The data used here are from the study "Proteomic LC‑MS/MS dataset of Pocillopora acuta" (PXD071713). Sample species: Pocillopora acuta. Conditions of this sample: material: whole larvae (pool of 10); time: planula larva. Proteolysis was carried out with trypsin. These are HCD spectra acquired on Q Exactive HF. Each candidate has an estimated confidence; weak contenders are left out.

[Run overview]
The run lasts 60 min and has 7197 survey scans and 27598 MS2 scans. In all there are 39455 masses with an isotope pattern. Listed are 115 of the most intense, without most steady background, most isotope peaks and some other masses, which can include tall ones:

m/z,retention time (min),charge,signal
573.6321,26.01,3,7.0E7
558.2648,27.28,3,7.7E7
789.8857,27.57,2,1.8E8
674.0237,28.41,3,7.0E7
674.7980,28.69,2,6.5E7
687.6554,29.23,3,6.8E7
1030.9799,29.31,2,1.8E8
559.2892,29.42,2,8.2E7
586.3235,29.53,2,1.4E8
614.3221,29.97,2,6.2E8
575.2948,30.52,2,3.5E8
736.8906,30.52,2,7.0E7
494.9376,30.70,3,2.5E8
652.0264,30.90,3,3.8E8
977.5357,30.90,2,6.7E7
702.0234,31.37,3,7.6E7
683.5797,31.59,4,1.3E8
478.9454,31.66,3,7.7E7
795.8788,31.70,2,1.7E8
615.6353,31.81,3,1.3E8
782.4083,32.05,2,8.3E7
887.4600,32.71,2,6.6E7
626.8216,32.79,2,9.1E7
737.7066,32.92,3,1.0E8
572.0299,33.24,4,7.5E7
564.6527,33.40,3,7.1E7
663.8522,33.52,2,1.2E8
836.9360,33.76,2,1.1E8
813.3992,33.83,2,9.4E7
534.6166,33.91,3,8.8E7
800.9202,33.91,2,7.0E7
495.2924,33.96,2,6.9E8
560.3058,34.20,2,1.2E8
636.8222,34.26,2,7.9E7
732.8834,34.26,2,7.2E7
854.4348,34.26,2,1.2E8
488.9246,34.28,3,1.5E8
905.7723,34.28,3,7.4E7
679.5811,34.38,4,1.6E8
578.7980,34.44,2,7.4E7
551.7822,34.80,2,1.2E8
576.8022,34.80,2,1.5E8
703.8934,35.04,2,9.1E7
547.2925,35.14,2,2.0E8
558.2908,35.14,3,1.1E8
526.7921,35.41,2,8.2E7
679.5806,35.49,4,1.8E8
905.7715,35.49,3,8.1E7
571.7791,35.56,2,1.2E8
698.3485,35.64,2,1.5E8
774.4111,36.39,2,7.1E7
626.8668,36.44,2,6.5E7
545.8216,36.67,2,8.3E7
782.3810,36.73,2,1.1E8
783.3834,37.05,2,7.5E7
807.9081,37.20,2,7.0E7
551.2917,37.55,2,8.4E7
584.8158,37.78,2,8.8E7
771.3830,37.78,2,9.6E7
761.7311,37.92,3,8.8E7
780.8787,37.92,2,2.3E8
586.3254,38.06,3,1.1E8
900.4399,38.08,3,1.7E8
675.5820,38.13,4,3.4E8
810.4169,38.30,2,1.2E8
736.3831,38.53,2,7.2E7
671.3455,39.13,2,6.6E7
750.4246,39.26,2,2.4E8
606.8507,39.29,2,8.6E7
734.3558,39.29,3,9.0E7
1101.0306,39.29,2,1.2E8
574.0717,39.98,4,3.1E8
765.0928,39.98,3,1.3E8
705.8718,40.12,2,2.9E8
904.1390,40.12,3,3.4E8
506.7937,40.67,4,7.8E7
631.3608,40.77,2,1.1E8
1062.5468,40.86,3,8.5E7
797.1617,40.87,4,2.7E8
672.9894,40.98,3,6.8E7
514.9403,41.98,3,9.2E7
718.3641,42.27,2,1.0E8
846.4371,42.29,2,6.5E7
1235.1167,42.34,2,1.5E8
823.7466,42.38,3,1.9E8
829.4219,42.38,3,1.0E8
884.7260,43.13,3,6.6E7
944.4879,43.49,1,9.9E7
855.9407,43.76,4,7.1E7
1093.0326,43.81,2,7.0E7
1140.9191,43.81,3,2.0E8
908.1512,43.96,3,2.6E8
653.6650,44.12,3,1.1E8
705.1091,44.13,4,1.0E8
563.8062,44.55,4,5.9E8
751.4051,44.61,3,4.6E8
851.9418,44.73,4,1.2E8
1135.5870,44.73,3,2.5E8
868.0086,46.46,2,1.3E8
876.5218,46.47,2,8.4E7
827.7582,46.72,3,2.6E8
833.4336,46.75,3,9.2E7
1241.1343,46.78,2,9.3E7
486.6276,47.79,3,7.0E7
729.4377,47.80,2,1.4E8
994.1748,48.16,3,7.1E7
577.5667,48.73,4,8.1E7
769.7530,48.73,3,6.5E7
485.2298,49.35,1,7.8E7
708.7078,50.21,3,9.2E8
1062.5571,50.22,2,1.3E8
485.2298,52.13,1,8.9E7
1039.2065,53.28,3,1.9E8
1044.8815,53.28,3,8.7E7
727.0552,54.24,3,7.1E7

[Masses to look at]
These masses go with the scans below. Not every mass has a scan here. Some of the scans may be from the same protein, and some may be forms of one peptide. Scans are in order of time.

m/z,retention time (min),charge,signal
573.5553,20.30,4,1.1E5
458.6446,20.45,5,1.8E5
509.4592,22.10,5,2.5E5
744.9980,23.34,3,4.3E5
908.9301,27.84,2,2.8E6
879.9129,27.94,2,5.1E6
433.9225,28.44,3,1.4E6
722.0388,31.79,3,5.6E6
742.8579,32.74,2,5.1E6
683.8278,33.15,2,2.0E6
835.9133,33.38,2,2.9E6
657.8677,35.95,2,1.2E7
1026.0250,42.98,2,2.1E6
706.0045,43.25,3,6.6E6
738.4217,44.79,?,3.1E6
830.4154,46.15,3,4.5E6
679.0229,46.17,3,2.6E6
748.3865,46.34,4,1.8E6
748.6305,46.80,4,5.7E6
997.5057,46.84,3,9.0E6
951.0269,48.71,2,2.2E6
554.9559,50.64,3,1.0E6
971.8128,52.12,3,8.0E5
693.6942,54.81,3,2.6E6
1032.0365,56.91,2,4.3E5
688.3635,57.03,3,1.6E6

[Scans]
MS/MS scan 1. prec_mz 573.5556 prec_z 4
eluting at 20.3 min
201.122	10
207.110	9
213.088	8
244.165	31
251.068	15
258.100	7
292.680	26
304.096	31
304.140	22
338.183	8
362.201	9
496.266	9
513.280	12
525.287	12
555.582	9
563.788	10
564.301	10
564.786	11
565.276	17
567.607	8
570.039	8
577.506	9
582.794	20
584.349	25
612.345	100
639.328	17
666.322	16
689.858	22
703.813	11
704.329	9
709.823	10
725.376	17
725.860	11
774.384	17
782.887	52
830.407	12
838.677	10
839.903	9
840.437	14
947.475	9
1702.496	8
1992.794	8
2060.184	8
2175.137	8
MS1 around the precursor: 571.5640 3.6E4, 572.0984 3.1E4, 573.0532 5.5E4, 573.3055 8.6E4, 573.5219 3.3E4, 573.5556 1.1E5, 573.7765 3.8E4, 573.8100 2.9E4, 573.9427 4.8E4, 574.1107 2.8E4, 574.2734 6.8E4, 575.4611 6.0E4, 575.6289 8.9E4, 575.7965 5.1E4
Fragment matches: 362.20 y3; 513.28 b5; 525.29 y9++; 582.79 y10++; 584.35 a6; 612.35 b6; 639.33 y11++; 689.86 y12++; 725.38 y13++; 774.38 y14-NH3++; 782.89 y14++
Ranking: {"AIRDGVIDATIDHEKGHVQSK with an M+2 precursor": "90%"}
From: PCI domain-containing protein (pdam_00013004, A0A3M6U5N7, Pocillopora damicornis)

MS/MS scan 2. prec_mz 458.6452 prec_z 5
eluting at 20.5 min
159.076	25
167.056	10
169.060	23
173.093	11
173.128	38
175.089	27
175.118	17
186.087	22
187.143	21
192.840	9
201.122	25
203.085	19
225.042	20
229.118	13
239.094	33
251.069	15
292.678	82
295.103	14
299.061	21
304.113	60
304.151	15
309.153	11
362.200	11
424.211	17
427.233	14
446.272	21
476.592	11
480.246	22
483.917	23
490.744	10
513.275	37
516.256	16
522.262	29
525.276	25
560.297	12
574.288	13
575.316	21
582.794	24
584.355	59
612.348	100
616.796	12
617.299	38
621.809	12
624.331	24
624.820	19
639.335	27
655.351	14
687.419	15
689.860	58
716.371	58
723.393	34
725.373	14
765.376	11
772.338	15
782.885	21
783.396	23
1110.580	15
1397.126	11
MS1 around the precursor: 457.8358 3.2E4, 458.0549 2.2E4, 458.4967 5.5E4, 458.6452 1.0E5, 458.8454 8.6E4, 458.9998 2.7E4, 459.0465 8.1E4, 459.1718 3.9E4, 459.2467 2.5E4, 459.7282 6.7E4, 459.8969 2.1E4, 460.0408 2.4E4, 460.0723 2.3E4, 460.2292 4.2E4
Fragment matches: 173.09 y3-NH3++; 362.20 y3; 483.92 y13+++; 513.28 b5; 522.26 y14+++; 525.28 y9++; 574.29 y10-NH3++; 582.79 y10++; 612.35 b6; 639.34 y11++; 655.35 y6; 689.86 y12++; 716.37 y13-H2O++; 725.37 y13++; 782.89 y14++
Ranking: {"AIRDGVIDATIDHEKGHVQSK": "99%"}
From: PCI domain-containing protein (pdam_00013004, A0A3M6U5N7, Pocillopora damicornis)

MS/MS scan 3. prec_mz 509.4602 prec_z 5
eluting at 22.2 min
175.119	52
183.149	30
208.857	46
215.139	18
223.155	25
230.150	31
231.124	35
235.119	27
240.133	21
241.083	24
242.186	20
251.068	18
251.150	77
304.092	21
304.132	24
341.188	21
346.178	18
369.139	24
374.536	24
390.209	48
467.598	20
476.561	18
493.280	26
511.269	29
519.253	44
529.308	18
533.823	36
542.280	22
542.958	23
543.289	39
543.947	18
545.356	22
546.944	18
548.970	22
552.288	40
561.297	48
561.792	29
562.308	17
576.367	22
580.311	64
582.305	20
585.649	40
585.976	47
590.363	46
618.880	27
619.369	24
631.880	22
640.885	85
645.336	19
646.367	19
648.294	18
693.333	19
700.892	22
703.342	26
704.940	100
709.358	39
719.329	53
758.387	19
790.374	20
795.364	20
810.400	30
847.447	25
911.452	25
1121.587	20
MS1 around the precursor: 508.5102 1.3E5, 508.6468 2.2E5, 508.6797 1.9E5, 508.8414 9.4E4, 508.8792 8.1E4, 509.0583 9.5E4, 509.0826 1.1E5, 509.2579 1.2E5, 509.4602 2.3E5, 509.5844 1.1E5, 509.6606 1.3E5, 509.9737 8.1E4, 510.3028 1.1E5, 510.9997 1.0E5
Fragment matches: 175.12 y1; 242.19 b2; 390.21 y3; 519.25 y4; 552.29 b14+++; 648.29 y5; 719.33 y6; 790.37 y7; 795.36 y14++
Ranking: {"KIFSPHLEPPAHYHPAAEESQR with an M+2 precursor": "90%"}
From: FAM124 domain-containing protein (pdam_00005903, A0A3M6TB73, Pocillopora damicornis)

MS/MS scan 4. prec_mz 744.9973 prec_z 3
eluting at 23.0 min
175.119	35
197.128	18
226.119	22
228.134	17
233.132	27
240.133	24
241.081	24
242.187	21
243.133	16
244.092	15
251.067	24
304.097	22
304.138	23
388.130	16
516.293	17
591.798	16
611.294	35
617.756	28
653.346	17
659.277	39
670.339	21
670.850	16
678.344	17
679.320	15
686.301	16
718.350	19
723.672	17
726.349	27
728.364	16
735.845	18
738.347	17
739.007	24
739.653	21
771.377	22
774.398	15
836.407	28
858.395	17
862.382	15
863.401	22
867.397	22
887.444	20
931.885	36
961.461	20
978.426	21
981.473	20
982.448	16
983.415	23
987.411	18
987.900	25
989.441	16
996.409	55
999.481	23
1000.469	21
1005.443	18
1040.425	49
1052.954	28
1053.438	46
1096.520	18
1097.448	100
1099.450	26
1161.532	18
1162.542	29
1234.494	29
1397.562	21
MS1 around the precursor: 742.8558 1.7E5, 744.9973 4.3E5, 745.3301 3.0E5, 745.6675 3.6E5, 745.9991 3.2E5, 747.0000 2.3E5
Fragment matches: 175.12 y1; 242.19 b2; 611.29 y4; 617.76 y10++; 739.01 precursor-H2O+++; 836.41 b8; 931.89 y16++; 981.47 b9-H2O; 982.45 b9-NH3; 983.42 y7; 987.41 y17-H2O++; 987.90 y17-NH3++; 996.41 y17++; 999.48 b9; 1040.43 y8; 1052.95 y18++; 1097.45 y9; 1234.49 y10; 1397.56 y11
Ranking: {"KLEGSSAYYHGGPC[Carbamidomethyl]DLYC[Carbamidomethyl]R": "99%"}
From: Uncharacterized protein (pdam_00008000, A0A3M6U4M1, Pocillopora damicornis)

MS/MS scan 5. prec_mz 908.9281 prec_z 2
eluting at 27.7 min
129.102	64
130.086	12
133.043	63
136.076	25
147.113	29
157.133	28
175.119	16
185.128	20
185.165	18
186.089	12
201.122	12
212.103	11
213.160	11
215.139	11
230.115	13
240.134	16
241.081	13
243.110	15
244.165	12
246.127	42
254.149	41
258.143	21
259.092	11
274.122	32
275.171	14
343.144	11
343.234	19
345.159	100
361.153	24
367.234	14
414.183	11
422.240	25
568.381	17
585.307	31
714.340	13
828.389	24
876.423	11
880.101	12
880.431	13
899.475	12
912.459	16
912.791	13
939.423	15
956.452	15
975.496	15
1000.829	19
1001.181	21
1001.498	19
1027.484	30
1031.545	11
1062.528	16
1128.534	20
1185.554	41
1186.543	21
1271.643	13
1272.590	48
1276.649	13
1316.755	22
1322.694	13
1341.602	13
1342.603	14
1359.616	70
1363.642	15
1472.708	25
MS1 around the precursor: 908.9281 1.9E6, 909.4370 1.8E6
Fragment matches: 129.10 y1-H2O; 130.09 y1-NH3; 133.04 immonium C(cam); 136.08 immonium Y; 147.11 y1; 157.13 a2; 185.13 b2; 201.12 int. LS; 212.10 int. GTA-H2O; 230.12 int. GTA; 243.11 int. QN; 246.13 int. IC[Carbamidomethyl]-CO; 258.14 y2-NH3; 274.12 int. IC[Carbamidomethyl]; 275.17 y2; 343.14 int. C[Carbamidomethyl]LS-H2O; 345.16 b3; 361.15 int. C[Carbamidomethyl]LS; 422.24 y3; 585.31 y4; 714.34 y5; 828.39 y6; 939.42 y7-NH3; 956.45 y7; 1027.48 y8; 1128.53 y9; 1185.55 y10; 1272.59 y11; 1341.60 y12-H2O; 1342.60 y12-H2O iso1; 1359.62 y12; 1472.71 y13
Ranking: {"AIC[Carbamidomethyl]LSSGTAQNEYFQK": "99%"}
From: Uncharacterized protein (pdam_00008000, A0A3M6U4M1, Pocillopora damicornis)

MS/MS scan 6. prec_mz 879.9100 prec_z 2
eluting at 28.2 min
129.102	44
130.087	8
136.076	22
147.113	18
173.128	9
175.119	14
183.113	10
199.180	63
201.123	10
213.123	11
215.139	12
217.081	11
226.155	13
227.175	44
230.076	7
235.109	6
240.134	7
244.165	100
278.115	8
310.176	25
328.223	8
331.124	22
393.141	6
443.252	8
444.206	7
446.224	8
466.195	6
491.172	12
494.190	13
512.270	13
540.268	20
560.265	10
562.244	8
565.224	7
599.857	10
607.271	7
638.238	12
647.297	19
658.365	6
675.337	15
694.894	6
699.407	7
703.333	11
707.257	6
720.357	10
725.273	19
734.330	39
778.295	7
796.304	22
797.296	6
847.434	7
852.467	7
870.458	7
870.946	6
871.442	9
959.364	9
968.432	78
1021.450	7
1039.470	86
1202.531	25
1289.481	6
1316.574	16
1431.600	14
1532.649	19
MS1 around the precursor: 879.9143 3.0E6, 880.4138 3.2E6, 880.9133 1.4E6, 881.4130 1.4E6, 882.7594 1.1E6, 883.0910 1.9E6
Fragment matches: 129.10 y1-H2O; 130.09 y1-NH3; 136.08 immonium Y; 147.11 y1; 199.18 a2; 215.14 int. LT; 217.08 int. TD; 226.16 y2-H2O; 227.18 b2; 230.08 int. DN; 235.11 int. YA; 244.17 y2; 278.12 int. NY; 328.22 b3; 331.12 int. TDN; 393.14 int. DNY; 443.25 b4; 444.21 int. LTDN; 446.22 y4; 494.19 int. TDNY; 540.27 b5-NH3; 560.27 y5; 647.30 y6; 703.33 b6-NH3; 720.36 b6; 734.33 y7; 968.43 y9; 1021.45 y10-H2O; 1039.47 y10; 1202.53 y11; 1316.57 y12; 1431.60 y13; 1532.65 y14
Ranking: {"LLTDNYASFSSNSDPK": "99%"}
From: Uncharacterized protein (pdam_00008000, A0A3M6U4M1, Pocillopora damicornis)

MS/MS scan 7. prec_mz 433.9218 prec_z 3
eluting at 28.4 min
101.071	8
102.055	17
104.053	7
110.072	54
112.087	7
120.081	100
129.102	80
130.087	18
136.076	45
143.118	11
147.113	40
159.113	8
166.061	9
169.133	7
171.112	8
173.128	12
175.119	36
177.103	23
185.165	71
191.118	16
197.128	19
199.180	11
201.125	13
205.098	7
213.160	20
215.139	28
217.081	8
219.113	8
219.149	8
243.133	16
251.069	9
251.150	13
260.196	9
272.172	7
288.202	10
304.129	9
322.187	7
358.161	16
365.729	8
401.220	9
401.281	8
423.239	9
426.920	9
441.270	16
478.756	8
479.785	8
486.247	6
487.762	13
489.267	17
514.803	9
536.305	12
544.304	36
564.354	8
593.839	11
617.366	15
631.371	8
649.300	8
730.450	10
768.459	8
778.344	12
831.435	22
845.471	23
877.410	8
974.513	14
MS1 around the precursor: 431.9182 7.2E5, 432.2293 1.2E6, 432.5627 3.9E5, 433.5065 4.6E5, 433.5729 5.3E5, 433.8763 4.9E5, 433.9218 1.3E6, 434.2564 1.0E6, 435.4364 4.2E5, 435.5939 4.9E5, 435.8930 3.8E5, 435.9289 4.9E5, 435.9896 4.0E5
Fragment matches: 101.07 immonium Q; 102.06 immonium E; 129.10 y1-H2O; 130.09 y1-NH3; 147.11 y1; 185.17 a2; 213.16 b2; 358.16 int. LED; 365.73 y6++; 423.24 y7++; 478.76 y8-H2O++; 487.76 y8++; 489.27 y4; 544.30 y9++; 593.84 y10++; 617.37 y5; 730.45 y6; 845.47 y7; 974.51 y8
Ranking: {"LVLEDLKDQVK": "99%"}
From: PCI domain-containing protein (pdam_00013004, A0A3M6U5N7, Pocillopora damicornis)

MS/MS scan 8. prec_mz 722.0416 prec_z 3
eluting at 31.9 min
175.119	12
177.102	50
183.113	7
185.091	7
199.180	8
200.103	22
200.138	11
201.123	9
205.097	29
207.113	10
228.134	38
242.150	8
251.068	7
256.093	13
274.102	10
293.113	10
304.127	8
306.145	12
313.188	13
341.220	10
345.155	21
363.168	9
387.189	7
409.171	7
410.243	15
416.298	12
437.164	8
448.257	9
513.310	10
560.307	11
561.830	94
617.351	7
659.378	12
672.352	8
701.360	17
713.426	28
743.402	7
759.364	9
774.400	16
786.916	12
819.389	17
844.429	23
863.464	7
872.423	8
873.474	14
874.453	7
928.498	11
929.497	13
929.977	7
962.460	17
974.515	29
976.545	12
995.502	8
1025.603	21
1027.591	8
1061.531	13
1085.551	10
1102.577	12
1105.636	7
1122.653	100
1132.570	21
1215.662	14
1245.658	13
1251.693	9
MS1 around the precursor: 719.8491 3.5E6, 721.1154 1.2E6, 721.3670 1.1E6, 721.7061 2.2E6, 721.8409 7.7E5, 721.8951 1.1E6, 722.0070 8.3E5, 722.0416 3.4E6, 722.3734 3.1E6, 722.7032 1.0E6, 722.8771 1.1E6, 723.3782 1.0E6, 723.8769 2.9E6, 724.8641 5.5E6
Fragment matches: 177.10 a2; 185.09 int. PS; 200.14 int. LN-CO; 205.10 b2; 228.13 int. LN; 256.09 int. DSA-H2O; 274.10 int. DSA; 293.11 int. YE; 306.15 b3; 313.19 int. PSK; 341.22 int. LNL; 345.16 b4-H2O; 363.17 b4; 387.19 int. TGID; 410.24 int. PPSK; 437.16 int. DSAY; 513.31 y9++; 561.83 y10++; 617.35 y11-H2O++; 713.43 y6; 743.40 y13++; 786.92 y14++; 844.43 y15++; 929.50 y17++; 1025.60 y9; 1105.64 y10-NH3; 1122.65 y10; 1251.69 y11
Ranking: {"GFTGIDSAYEPPSKPELNLK with an M+1 precursor": "99%"}
From: Uncharacterized protein (pdam_00007355, A0A3M6V5K5, Pocillopora damicornis)

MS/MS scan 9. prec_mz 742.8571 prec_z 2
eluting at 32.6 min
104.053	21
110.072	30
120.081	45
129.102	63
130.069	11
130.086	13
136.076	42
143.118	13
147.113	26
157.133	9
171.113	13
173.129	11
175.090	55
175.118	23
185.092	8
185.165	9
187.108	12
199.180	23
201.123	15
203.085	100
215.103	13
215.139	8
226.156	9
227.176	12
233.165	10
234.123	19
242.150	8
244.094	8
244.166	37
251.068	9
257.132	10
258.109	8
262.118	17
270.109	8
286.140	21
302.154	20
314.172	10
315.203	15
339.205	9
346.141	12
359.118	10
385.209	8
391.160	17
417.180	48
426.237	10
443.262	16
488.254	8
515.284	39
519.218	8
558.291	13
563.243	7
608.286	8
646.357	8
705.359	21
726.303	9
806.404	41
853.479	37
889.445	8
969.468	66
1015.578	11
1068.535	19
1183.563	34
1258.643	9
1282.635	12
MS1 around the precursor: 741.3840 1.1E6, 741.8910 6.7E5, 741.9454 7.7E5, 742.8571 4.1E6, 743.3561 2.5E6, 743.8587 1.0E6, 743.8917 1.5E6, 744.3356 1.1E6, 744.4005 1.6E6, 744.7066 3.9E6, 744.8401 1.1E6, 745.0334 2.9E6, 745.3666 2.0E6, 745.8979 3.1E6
Fragment matches: 104.05 immonium M; 120.08 immonium F; 129.10 y1-H2O; 130.09 y1-NH3; 136.08 immonium Y; 143.12 int. AV-CO; 147.11 y1; 171.11 int. AV; 175.09 a2; 187.11 int. VD-CO; 203.09 b2; 215.10 int. VD; 226.16 y2-H2O; 244.09 int. DQ; 244.17 y2; 286.14 int. AVD; 302.15 b3; 314.17 int. VDV; 315.20 y3; 385.21 int. AVDV; 391.16 int. FDQ; 417.18 b4; 426.24 y4-NH3; 443.26 y4; 558.29 y5; 705.36 y6; 806.40 y7; 969.47 y8; 1068.54 y9; 1183.56 y10; 1282.64 y11
Ranking: {"MAVDVYTFDQAPK": "99%"}
From: Uncharacterized protein (pdam_00008000, A0A3M6U4M1, Pocillopora damicornis)

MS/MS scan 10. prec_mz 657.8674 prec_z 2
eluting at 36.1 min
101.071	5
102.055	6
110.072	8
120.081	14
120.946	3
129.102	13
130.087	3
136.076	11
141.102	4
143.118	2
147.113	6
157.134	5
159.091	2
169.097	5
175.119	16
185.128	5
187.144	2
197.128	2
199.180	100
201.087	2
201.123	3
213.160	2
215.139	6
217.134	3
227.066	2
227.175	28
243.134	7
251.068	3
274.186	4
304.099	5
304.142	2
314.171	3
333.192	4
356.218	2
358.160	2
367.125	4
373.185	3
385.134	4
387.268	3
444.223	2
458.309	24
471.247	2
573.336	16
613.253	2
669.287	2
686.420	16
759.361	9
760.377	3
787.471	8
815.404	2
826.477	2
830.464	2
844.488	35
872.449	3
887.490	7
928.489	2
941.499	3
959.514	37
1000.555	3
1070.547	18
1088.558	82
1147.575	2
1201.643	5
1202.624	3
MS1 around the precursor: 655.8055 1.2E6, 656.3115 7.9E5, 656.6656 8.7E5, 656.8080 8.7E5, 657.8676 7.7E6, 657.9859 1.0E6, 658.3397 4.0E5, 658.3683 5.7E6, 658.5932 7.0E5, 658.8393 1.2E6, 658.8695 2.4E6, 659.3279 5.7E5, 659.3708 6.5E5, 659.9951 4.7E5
Fragment matches: 102.06 immonium E; 157.13 int. AL-CO; 175.12 y1; 185.13 int. AL; 187.14 int. TL-CO; 197.13 int. TL-H2O; 199.18 a2; 213.16 int. LV; 215.14 int. TL; 227.18 b2; 243.13 int. IE; 274.19 y2; 356.22 b3; 358.16 int. IED; 387.27 y3; 458.31 y4; 471.25 b4; 573.34 y5; 686.42 y6; 787.47 y7; 826.48 y8-H2O; 844.49 y8; 941.50 y9-H2O; 959.51 y9; 1070.55 y10-H2O; 1088.56 y10; 1201.64 y11
Ranking: {"LIEDGTLDALVR": "99%"}
From: Xylose isomerase (pdam_00008864, A0A3M6TK47, Pocillopora damicornis)

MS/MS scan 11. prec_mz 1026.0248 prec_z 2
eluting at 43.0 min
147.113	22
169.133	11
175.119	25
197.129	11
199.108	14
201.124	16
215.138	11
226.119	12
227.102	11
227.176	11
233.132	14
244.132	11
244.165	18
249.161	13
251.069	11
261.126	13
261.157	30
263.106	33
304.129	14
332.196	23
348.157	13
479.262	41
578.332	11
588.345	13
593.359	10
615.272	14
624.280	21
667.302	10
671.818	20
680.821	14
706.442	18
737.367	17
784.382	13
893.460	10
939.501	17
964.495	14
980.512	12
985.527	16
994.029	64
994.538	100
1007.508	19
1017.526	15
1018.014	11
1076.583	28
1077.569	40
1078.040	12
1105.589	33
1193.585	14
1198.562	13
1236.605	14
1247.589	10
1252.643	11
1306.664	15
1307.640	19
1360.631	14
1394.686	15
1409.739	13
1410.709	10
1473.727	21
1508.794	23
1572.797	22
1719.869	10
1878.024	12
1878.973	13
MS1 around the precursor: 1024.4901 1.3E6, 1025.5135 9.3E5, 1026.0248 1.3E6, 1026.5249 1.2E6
Fragment matches: 147.11 y1; 197.13 b2-CH4SO; 233.13 a2; 244.13 y2-NH3; 261.13 b2; 261.16 y2; 332.20 y3; 479.26 y4; 578.33 y5; 615.27 b11-H2O++; 624.28 b11++; 671.82 b12-H2O++; 680.82 b12++; 737.37 b13++; 994.03 precursor-CH4SO++; 994.54 precursor-CH4SO++ iso1; 1017.53 precursor-NH3++; 1360.63 b12; 1473.73 b13; 1508.79 b14-CH4SO; 1572.80 b14; 1719.87 b15
Ranking: {"M[Oxidation]LGEDELRDATLLVFANK": "90%"}
From: a variant or close relative of ADP-ribosylation factor (PMEA_00012732, A0AAU9WVJ7, Pocillopora meandrina)

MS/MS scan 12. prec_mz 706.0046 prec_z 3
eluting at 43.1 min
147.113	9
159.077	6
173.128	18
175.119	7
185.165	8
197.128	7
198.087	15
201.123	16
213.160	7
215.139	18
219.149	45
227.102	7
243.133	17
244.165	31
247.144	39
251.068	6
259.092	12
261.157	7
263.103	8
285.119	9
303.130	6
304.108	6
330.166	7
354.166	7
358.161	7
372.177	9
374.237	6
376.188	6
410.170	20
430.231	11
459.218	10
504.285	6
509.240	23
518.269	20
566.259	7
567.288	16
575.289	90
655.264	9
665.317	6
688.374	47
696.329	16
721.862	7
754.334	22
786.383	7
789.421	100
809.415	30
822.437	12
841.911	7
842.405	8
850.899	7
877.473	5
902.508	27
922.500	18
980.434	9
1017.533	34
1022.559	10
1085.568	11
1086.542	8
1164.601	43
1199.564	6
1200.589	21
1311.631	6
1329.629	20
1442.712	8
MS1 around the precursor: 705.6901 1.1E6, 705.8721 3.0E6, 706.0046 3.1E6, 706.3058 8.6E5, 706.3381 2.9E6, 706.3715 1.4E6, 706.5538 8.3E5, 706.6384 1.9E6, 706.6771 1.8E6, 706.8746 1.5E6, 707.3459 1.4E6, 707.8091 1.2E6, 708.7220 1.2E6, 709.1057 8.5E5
Fragment matches: 147.11 y1; 198.09 b3-H2O; 244.17 y2; 285.12 b4-H2O; 303.13 b4; 330.17 int. SLE; 354.17 int. LEE-H2O; 358.16 int. LED; 372.18 int. LEE; 430.23 y4; 567.29 y5; 665.32 y11++; 696.33 y6; 721.86 y12++; 786.38 y13++; 809.42 y7; 850.90 y14++; 922.50 y8; 1085.57 y9; 1200.59 y10; 1311.63 y11-H2O; 1329.63 y11; 1442.71 y12
Ranking: {"GSASLEELEDYILEHGEPK": "99%"}
From: Xylose isomerase (pdam_00008864, A0A3M6TK47, Pocillopora damicornis)

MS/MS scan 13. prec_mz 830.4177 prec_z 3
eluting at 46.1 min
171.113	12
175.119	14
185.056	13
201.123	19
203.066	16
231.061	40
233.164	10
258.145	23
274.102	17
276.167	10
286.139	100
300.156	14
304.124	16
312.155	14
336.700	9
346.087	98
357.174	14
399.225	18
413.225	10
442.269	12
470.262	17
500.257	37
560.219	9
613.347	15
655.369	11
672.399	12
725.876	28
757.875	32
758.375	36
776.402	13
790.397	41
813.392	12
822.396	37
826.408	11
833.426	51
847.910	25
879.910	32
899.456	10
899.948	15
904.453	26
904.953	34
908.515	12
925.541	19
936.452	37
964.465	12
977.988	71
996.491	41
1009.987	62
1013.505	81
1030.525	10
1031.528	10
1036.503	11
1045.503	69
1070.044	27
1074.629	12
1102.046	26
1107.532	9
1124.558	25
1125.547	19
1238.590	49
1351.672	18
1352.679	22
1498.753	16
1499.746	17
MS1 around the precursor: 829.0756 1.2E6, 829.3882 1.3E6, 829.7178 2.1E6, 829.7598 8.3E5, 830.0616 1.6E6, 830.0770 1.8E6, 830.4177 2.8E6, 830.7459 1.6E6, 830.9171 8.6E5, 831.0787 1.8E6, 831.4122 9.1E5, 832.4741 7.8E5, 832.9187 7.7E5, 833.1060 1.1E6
Fragment matches: 175.12 y1; 258.15 a3; 286.14 b3; 336.70 y5++; 399.23 b4; 442.27 a5; 470.26 b5; 655.37 y5-NH3; 672.40 y5; 725.88 y13-CH4SO++; 757.88 y13++; 758.38 y13++ iso1; 790.40 y14-CH4SO++; 813.39 y14-H2O++; 822.40 y14++; 847.91 y15-CH4SO++; 879.91 y15++; 904.45 y16-CH4SO++; 904.95 y16-CH4SO++ iso1; 908.52 y8-NH3; 925.54 y8; 936.45 y16++; 977.99 y17-CH4SO++; 1009.99 y17++; 1013.51 y18-CH4SO++; 1036.50 y18-H2O++; 1045.50 y18++; 1070.04 y19-CH4SO++; 1102.05 y19++
Ranking: {"DGLLAFLDEPM[Oxidation]ESEPGVPFRPR with an M+1 precursor": "85%", "other": "15%"}
From: PCI domain-containing protein (pdam_00013004, A0A3M6U5N7, Pocillopora damicornis)

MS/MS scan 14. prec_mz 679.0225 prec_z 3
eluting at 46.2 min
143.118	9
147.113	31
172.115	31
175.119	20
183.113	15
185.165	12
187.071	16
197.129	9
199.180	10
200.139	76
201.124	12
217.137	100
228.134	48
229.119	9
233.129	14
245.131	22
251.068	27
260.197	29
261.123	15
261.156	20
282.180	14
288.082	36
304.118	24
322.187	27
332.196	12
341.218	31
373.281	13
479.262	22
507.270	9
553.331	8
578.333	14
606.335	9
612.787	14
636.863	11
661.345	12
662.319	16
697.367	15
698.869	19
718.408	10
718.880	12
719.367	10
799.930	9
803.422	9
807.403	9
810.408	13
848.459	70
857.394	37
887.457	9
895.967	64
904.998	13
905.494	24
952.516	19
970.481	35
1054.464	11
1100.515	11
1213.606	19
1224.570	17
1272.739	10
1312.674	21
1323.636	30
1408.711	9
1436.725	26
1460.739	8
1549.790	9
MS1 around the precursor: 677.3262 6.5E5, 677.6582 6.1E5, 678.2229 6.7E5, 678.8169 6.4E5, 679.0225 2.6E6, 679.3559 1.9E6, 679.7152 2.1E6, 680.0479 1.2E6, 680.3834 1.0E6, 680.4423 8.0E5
Compared with scan 11, the neutral mass is about 15.99 Da lighter. Recurring here: that scan's y1, y2, y3, y4 and y5. Moved by the same mass: that scan's b2 to 245.13.
Fragment matches: 147.11 y1; 217.14 a2; 245.13 b2; 261.16 y2; 332.20 y3; 479.26 y4; 578.33 y5; 887.46 y16-NH3++; 895.97 y16++; 952.52 y17++
Ranking: {"MLGEDELRDATLLVFANK": "90%"}
From: a variant or close relative of ADP-ribosylation factor (PMEA_00012732, A0AAU9WVJ7, Pocillopora meandrina)

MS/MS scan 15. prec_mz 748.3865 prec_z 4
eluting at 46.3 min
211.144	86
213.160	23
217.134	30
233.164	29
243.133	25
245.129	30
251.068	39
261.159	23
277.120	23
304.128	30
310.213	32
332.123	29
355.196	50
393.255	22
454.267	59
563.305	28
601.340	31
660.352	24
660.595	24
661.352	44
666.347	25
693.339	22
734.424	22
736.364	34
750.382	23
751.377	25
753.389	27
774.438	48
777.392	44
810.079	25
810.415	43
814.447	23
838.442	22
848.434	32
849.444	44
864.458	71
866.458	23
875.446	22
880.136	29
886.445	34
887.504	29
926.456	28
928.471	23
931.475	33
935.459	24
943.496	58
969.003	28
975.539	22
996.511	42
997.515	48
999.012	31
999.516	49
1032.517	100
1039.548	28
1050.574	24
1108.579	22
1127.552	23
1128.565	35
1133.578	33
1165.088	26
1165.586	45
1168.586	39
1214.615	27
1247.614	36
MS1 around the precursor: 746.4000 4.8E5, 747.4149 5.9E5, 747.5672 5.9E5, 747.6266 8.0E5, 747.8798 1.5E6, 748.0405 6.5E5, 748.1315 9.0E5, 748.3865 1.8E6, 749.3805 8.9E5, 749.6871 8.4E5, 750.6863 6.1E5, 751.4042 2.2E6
Fragment matches: 693.34 y5; 751.38 b7; 864.46 b8; 935.46 y7; 943.50 b9-H2O; 997.52 precursor+++; 1032.52 y8; 1108.58 b10; 1133.58 y9; 1247.61 y10
Ranking: {"KLHEDAGLPFFEIFVNTPLETC[Carbamidomethyl]EKR": "90%"}
From: Uncharacterized protein (pdam_00007355, A0A3M6V5K5, Pocillopora damicornis)

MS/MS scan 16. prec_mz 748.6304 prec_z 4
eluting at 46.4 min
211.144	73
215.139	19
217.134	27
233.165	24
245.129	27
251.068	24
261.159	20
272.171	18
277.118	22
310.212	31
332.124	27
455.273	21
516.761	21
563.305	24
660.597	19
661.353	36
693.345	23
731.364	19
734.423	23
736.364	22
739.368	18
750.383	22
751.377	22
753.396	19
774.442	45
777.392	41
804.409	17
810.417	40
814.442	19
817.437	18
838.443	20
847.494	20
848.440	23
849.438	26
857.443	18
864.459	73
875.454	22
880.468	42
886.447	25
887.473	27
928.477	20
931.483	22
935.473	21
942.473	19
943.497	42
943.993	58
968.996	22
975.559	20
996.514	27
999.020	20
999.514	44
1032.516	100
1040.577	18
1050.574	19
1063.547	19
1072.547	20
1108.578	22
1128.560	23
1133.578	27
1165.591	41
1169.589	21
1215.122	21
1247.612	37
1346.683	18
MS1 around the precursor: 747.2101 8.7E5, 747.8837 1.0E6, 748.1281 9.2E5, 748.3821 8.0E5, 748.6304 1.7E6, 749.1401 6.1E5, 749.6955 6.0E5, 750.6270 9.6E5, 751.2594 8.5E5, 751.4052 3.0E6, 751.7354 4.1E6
Fragment matches: 516.76 y8++; 693.35 y5; 751.38 b7; 864.46 b8; 935.47 y7; 943.50 b9-H2O; 1032.52 y8; 1108.58 b10; 1133.58 y9; 1247.61 y10; 1346.68 y11
Ranking: {"KLHEDAGLPFFEIFVNTPLETC[Carbamidomethyl]EKR with an M+1 precursor": "85%", "other": "15%"}
From: Uncharacterized protein (pdam_00007355, A0A3M6V5K5, Pocillopora damicornis)

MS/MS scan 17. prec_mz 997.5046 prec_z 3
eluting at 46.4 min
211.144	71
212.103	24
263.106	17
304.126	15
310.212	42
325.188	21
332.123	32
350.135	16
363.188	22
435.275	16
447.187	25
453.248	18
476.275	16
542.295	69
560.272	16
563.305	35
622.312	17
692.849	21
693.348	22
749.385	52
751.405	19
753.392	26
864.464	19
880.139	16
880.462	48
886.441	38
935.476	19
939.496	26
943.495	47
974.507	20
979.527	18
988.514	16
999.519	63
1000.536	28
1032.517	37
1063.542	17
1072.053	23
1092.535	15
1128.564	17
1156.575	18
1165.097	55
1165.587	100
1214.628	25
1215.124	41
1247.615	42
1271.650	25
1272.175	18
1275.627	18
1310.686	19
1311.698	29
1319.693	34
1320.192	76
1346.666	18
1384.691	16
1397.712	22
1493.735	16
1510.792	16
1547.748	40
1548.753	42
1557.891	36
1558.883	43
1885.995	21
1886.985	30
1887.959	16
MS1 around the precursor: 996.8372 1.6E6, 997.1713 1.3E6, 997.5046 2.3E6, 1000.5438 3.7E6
Same neutral mass as scan 15, at another charge and at about the same time. Recurring here: that scan's b8, y5, y7, y8 and y10.
Fragment matches: 692.85 b12++; 693.35 y5; 749.39 b13++; 864.46 b8; 935.48 y7; 943.50 b9-H2O; 1032.52 y8; 1247.62 y10; 1346.67 y11; 1384.69 b12; 1493.74 y12
Ranking: {"KLHEDAGLPFFEIFVNTPLETC[Carbamidomethyl]EKR": "90%"}
From: Uncharacterized protein (pdam_00007355, A0A3M6V5K5, Pocillopora damicornis)
Likely interfering peptide: DSFPLVWEQPLKGNTFELHWSITDK/3 at m/z 996.50, with 350.14 b3; 363.19 y3; 447.19 b4; 476.28 y4; 560.27 b5; 563.31 y5; 886.44 y7; 1128.56 y9; 1547.75 y13; 1886.00 y16

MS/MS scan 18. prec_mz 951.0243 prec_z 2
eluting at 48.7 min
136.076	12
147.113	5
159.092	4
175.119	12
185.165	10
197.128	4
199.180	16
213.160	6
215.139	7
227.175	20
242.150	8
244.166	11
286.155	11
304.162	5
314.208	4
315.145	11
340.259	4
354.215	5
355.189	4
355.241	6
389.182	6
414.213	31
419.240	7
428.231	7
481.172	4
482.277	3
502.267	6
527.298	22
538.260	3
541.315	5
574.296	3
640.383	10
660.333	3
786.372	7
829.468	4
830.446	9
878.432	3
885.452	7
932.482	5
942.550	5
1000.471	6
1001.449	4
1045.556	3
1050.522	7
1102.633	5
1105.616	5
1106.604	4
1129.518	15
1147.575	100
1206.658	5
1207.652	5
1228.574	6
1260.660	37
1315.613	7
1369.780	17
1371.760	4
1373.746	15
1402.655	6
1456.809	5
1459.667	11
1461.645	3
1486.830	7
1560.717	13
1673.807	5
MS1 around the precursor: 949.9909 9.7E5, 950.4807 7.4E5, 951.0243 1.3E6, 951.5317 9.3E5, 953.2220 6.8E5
Fragment matches: 136.08 immonium Y; 159.09 immonium W; 175.12 y1; 199.18 int. LI-CO; 227.18 int. LI; 242.15 int. QL; 286.16 b2; 304.16 y2; 315.15 int. WQ; 340.26 int. LIL; 414.21 b3; 428.23 int. WQL; 527.30 b4; 541.32 int. WQLI; 574.30 y11++; 640.38 b5; 660.33 y6; 830.45 y8; 1050.52 y10; 1147.58 y11; 1260.66 y12; 1373.75 y13; 1486.83 y14
Ranking: {"VWQLILPGYGLGAVEER with an M+1 precursor": "90%"}
From: Spondin domain-containing protein (pdam_00017579, A0A3M6TRG0, Pocillopora damicornis)

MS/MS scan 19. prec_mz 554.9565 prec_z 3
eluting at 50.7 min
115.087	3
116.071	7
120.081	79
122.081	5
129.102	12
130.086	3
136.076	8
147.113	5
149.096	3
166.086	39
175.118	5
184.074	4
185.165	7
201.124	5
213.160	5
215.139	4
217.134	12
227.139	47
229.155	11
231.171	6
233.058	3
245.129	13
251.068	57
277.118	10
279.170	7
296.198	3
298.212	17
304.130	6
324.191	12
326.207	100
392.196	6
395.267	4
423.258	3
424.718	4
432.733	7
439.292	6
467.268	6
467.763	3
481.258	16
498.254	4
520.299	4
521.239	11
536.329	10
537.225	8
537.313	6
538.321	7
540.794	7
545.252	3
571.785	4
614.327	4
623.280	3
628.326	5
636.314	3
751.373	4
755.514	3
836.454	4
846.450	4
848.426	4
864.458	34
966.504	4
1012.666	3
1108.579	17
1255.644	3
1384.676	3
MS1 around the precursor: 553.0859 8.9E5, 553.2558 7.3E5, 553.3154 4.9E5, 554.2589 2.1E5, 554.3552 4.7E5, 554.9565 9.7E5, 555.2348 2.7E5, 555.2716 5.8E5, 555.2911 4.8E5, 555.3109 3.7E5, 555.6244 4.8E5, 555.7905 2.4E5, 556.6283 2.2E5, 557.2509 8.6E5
Relative to scan 17, the neutral mass is about 1327.64 Da lighter. Shared peaks include scan 17's b8 and b12. Shifted by that mass: scan 17's y12 to 166.09 (y1 here).
Fragment matches: 120.08 immonium F; 166.09 y1; 279.17 y2; 392.20 int. PFF; 432.73 b8++; 481.26 b9++; 521.24 int. PFFE; 628.33 b11++; 751.37 b7; 846.45 b8-H2O; 864.46 b8; 1108.58 b10; 1255.64 b11; 1384.68 b12
Ranking: {"KLHEDAGLPFFEIF": "99%"}
From: Uncharacterized protein (pdam_00007355, A0A3M6V5K5, Pocillopora damicornis)

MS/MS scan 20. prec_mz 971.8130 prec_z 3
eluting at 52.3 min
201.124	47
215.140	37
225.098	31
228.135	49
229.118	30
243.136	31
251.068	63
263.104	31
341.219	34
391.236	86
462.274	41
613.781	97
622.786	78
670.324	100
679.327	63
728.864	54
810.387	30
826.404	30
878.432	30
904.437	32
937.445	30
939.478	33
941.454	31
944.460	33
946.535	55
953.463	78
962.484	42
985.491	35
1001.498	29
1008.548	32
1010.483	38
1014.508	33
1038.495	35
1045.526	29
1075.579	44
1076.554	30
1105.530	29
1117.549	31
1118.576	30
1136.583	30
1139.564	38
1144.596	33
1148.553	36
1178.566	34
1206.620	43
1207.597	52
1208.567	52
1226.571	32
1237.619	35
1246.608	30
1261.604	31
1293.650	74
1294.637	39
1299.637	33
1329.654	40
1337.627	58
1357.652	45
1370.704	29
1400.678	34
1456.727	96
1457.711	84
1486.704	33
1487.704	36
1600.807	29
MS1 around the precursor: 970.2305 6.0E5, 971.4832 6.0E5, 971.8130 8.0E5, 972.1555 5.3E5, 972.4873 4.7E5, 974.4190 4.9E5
Fragment matches: 225.10 b2; 228.14 int. GLG; 341.22 int. LGGL; 391.24 y3; 462.27 y4; 613.78 b11-H2O++; 622.79 b11++; 670.32 b12-H2O++; 679.33 b12++; 728.86 b13++; 810.39 b14++; 946.54 y10; 1075.58 y11; 1206.62 y12; 1261.60 b24++; 1293.65 y13; 1329.65 a12; 1357.65 b12; 1456.73 b13
Ranking: {"SHQTGREDVFSLVYSMESGLGGLAPFK with an M+1 precursor": "90%"}
From: Uncharacterized protein (pdam_00008000, A0A3M6U4M1, Pocillopora damicornis)

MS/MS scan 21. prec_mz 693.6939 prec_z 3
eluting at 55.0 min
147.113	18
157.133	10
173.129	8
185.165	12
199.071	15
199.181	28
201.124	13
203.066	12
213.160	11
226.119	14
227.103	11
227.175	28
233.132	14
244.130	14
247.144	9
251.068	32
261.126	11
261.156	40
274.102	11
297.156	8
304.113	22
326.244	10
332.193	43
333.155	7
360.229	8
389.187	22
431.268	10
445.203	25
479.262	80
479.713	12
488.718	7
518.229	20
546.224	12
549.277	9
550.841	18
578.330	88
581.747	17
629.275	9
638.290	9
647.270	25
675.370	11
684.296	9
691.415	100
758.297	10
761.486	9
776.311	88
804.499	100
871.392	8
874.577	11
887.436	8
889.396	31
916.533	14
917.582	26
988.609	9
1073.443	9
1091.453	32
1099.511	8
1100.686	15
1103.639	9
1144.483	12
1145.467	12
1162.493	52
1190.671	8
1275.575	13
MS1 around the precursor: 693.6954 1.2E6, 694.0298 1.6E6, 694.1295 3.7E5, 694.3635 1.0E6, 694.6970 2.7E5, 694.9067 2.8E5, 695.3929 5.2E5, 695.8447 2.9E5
Fragment matches: 147.11 y1; 173.13 int. LS-CO; 185.17 int. LV-CO; 199.18 int. IL-CO; 201.12 int. LS; 203.07 int. SD; 213.16 int. LV; 227.18 int. IL; 233.13 a2; 244.13 y2-NH3; 247.14 int. VF; 261.13 b2; 261.16 y2; 274.10 int. SDA; 326.24 int. LLV; 332.19 y3; 333.16 int. FAN; 360.23 int. LVF; 389.19 b3; 431.27 int. LVFA; 479.26 y4; 518.23 b4; 578.33 y5; 647.27 b5; 691.42 y6; 758.30 b6-H2O; 776.31 b6; 804.50 y7; 871.39 b7-H2O; 889.40 b7; 917.58 y8; 988.61 y9; 1073.44 b9-H2O; 1091.45 b9; 1103.64 y10; 1144.48 b10-H2O; 1145.47 b10-NH3; 1162.49 b10; 1190.67 y11; 1275.58 b11
Ranking: {"M[Oxidation]LQEEELSDAILLVFANK": "99%"}
From: a variant or close relative of ADP-ribosylation factor (PMEA_00012732, A0AAU9WVJ7, Pocillopora meandrina)

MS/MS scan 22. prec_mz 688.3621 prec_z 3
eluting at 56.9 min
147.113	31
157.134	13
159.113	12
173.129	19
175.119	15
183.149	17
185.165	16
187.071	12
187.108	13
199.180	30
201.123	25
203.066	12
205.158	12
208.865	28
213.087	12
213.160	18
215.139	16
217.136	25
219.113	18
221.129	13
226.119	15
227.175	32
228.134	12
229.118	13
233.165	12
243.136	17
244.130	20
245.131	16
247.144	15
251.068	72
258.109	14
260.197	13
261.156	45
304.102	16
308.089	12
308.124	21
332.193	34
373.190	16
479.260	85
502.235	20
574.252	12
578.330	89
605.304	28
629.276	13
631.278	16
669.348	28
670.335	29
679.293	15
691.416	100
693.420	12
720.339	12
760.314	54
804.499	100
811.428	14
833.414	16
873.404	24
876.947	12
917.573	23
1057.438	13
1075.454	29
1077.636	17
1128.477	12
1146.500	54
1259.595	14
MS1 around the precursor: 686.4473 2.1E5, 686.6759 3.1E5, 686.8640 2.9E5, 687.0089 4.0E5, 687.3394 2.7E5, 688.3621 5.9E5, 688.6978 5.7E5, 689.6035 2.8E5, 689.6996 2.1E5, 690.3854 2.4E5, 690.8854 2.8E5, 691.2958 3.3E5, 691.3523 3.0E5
Against scan 21, this peptide measures about 16.00 Da lighter. The peaks in common include scan 21's y1, y2, y3, y4, y5, y6, y7 and y8. Moved by the same mass: that scan's b2 to 245.13, b3 to 373.19, b4 to 502.24, b5 to 631.28, b6 to 760.31.
Fragment matches: 147.11 y1; 173.13 int. LS-CO; 185.17 int. LV-CO; 187.07 int. DA; 199.18 int. IL-CO; 201.12 int. LS; 203.07 int. SD; 213.16 int. LV; 215.14 int. EL-CO; 217.14 a2; 219.11 int. FA; 227.18 int. IL; 243.14 int. EL; 244.13 y2-NH3; 245.13 b2; 247.14 int. VF; 258.11 int. QE; 261.16 y2; 332.19 y3; 373.19 b3; 479.26 y4; 502.24 b4; 578.33 y5; 631.28 b5; 691.42 y6; 760.31 b6; 804.50 y7; 873.40 b7; 917.57 y8; 1057.44 b9-H2O; 1075.45 b9; 1128.48 b10-H2O; 1146.50 b10; 1259.60 b11
Ranking: {"MLQEEELSDAILLVFANK": "99%"}
From: a variant or close relative of ADP-ribosylation factor (PMEA_00012732, A0AAU9WVJ7, Pocillopora meandrina)

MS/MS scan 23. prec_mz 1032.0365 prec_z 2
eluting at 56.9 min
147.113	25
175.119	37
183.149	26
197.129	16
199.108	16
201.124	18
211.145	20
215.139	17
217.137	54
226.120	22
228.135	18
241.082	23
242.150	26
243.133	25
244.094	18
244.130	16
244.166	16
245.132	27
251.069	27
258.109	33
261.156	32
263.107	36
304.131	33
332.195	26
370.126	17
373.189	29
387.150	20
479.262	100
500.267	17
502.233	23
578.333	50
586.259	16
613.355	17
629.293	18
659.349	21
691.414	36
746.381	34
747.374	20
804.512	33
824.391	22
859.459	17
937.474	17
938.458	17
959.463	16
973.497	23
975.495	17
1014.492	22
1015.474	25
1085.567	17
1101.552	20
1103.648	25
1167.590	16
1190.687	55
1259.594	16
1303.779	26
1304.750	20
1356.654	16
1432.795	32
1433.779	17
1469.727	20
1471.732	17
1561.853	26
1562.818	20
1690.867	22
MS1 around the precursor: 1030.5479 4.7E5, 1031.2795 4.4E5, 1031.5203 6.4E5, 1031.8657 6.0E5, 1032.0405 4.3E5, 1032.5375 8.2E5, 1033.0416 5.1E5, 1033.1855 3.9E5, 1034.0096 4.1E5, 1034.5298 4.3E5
The same neutral mass as scan 22, at another charge and at about the same time. Recurring here: scan 22's b11, y1, y2, y3, y4, y5, y6 and y7.
Fragment matches: 147.11 y1; 201.12 int. LS; 215.14 int. EL-CO; 217.14 a2; 242.15 int. LQ; 243.13 int. EL; 244.13 y2-NH3; 245.13 b2; 258.11 int. QE; 261.16 y2; 332.20 y3; 373.19 b3; 387.15 int. QEE; 479.26 y4; 502.23 b4; 578.33 y5; 691.41 y6; 804.51 y7; 1103.65 y10; 1190.69 y11; 1259.59 b11; 1303.78 y12; 1432.80 y13; 1561.85 y14; 1690.87 y15
Ranking: {"MLQEEELSDAILLVFANK": "99%"}
From: a variant or close relative of ADP-ribosylation factor (PMEA_00012732, A0AAU9WVJ7, Pocillopora meandrina)

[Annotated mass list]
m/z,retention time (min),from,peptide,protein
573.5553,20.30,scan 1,AIRDGVIDATIDHEKGHVQSK with an M+2 precursor,PCI domain-containing protein (A0A3M6U5N7)
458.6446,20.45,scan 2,AIRDGVIDATIDHEKGHVQSK,PCI domain-containing protein (A0A3M6U5N7)
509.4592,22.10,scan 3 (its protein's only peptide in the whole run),KIFSPHLEPPAHYHPAAEESQR with an M+2 precursor,FAM124 domain-containing protein (A0A3M6TB73) (rests on one peptide)
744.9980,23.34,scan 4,KLEGSSAYYHGGPC[Carbamidomethyl]DLYC[Carbamidomethyl]R,Uncharacterized protein (A0A3M6U4M1)
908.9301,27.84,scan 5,AIC[Carbamidomethyl]LSSGTAQNEYFQK,Uncharacterized protein (A0A3M6U4M1)
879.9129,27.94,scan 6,LLTDNYASFSSNSDPK,Uncharacterized protein (A0A3M6U4M1)
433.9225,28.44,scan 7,LVLEDLKDQVK,PCI domain-containing protein (A0A3M6U5N7)
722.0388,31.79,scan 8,GFTGIDSAYEPPSKPELNLK with an M+1 precursor,Uncharacterized protein (A0A3M6V5K5)
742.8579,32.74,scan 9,MAVDVYTFDQAPK,Uncharacterized protein (A0A3M6U4M1)
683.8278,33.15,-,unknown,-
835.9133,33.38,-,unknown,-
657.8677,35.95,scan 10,LIEDGTLDALVR,Xylose isomerase (A0A3M6TK47)
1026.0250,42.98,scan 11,M[Oxidation]LGEDELRDATLLVFANK,a variant or close relative of ADP-ribosylation factor (A0AAU9WVJ7)
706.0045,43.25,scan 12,GSASLEELEDYILEHGEPK,Xylose isomerase (A0A3M6TK47)
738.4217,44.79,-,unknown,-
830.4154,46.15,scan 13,DGLLAFLDEPM[Oxidation]ESEPGVPFRPR with an M+1 precursor,PCI domain-containing protein (A0A3M6U5N7)
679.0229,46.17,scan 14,MLGEDELRDATLLVFANK,a variant or close relative of ADP-ribosylation factor (A0AAU9WVJ7)
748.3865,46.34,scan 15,KLHEDAGLPFFEIFVNTPLETC[Carbamidomethyl]EKR,Uncharacterized protein (A0A3M6V5K5)
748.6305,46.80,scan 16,KLHEDAGLPFFEIFVNTPLETC[Carbamidomethyl]EKR with an M+1 precursor,Uncharacterized protein (A0A3M6V5K5)
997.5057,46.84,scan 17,KLHEDAGLPFFEIFVNTPLETC[Carbamidomethyl]EKR,Uncharacterized protein (A0A3M6V5K5)
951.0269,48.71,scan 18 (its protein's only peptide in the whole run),VWQLILPGYGLGAVEER with an M+1 precursor,Spondin domain-containing protein (A0A3M6TRG0) (rests on one peptide)
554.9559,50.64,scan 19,KLHEDAGLPFFEIF,Uncharacterized protein (A0A3M6V5K5)
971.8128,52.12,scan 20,SHQTGREDVFSLVYSMESGLGGLAPFK with an M+1 precursor,Uncharacterized protein (A0A3M6U4M1)
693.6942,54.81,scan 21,M[Oxidation]LQEEELSDAILLVFANK,a variant or close relative of ADP-ribosylation factor (A0AAU9WVJ7)
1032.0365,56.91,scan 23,MLQEEELSDAILLVFANK,a variant or close relative of ADP-ribosylation factor (A0AAU9WVJ7)
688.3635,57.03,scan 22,MLQEEELSDAILLVFANK,a variant or close relative of ADP-ribosylation factor (A0AAU9WVJ7)

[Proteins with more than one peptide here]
- Scans 1, 2, 7 and 13: 3 peptides of PCI domain-containing protein (pdam_00013004, A0A3M6U5N7, Pocillopora damicornis). These scans cover residues 35-45, 94-115 and 406-426 of its 498 residues.
- Scans 4, 5, 6, 9 and 20: 5 peptides of Uncharacterized protein (pdam_00008000, A0A3M6U4M1, Pocillopora damicornis). These scans cover residues 285-311, 589-607, 1314-1329, 1373-1388 and 1622-1634 of its 2030 residues.
- Scans 8, 15, 16, 17 and 19: 3 peptides of Uncharacterized protein (pdam_00007355, A0A3M6V5K5, Pocillopora damicornis). These scans cover residues 138-162 and 178-197 of its 620 residues.
- Scans 10 and 12: 2 peptides of Xylose isomerase (pdam_00008864, A0A3M6TK47, Pocillopora damicornis). These scans cover residues 347-358 and 375-393 of its 410 residues.
- Scans 11, 14, 21, 22 and 23: 2 peptides of ADP-ribosylation factor (PMEA_00012732, A0AAU9WVJ7, Pocillopora meandrina) or of its close relatives.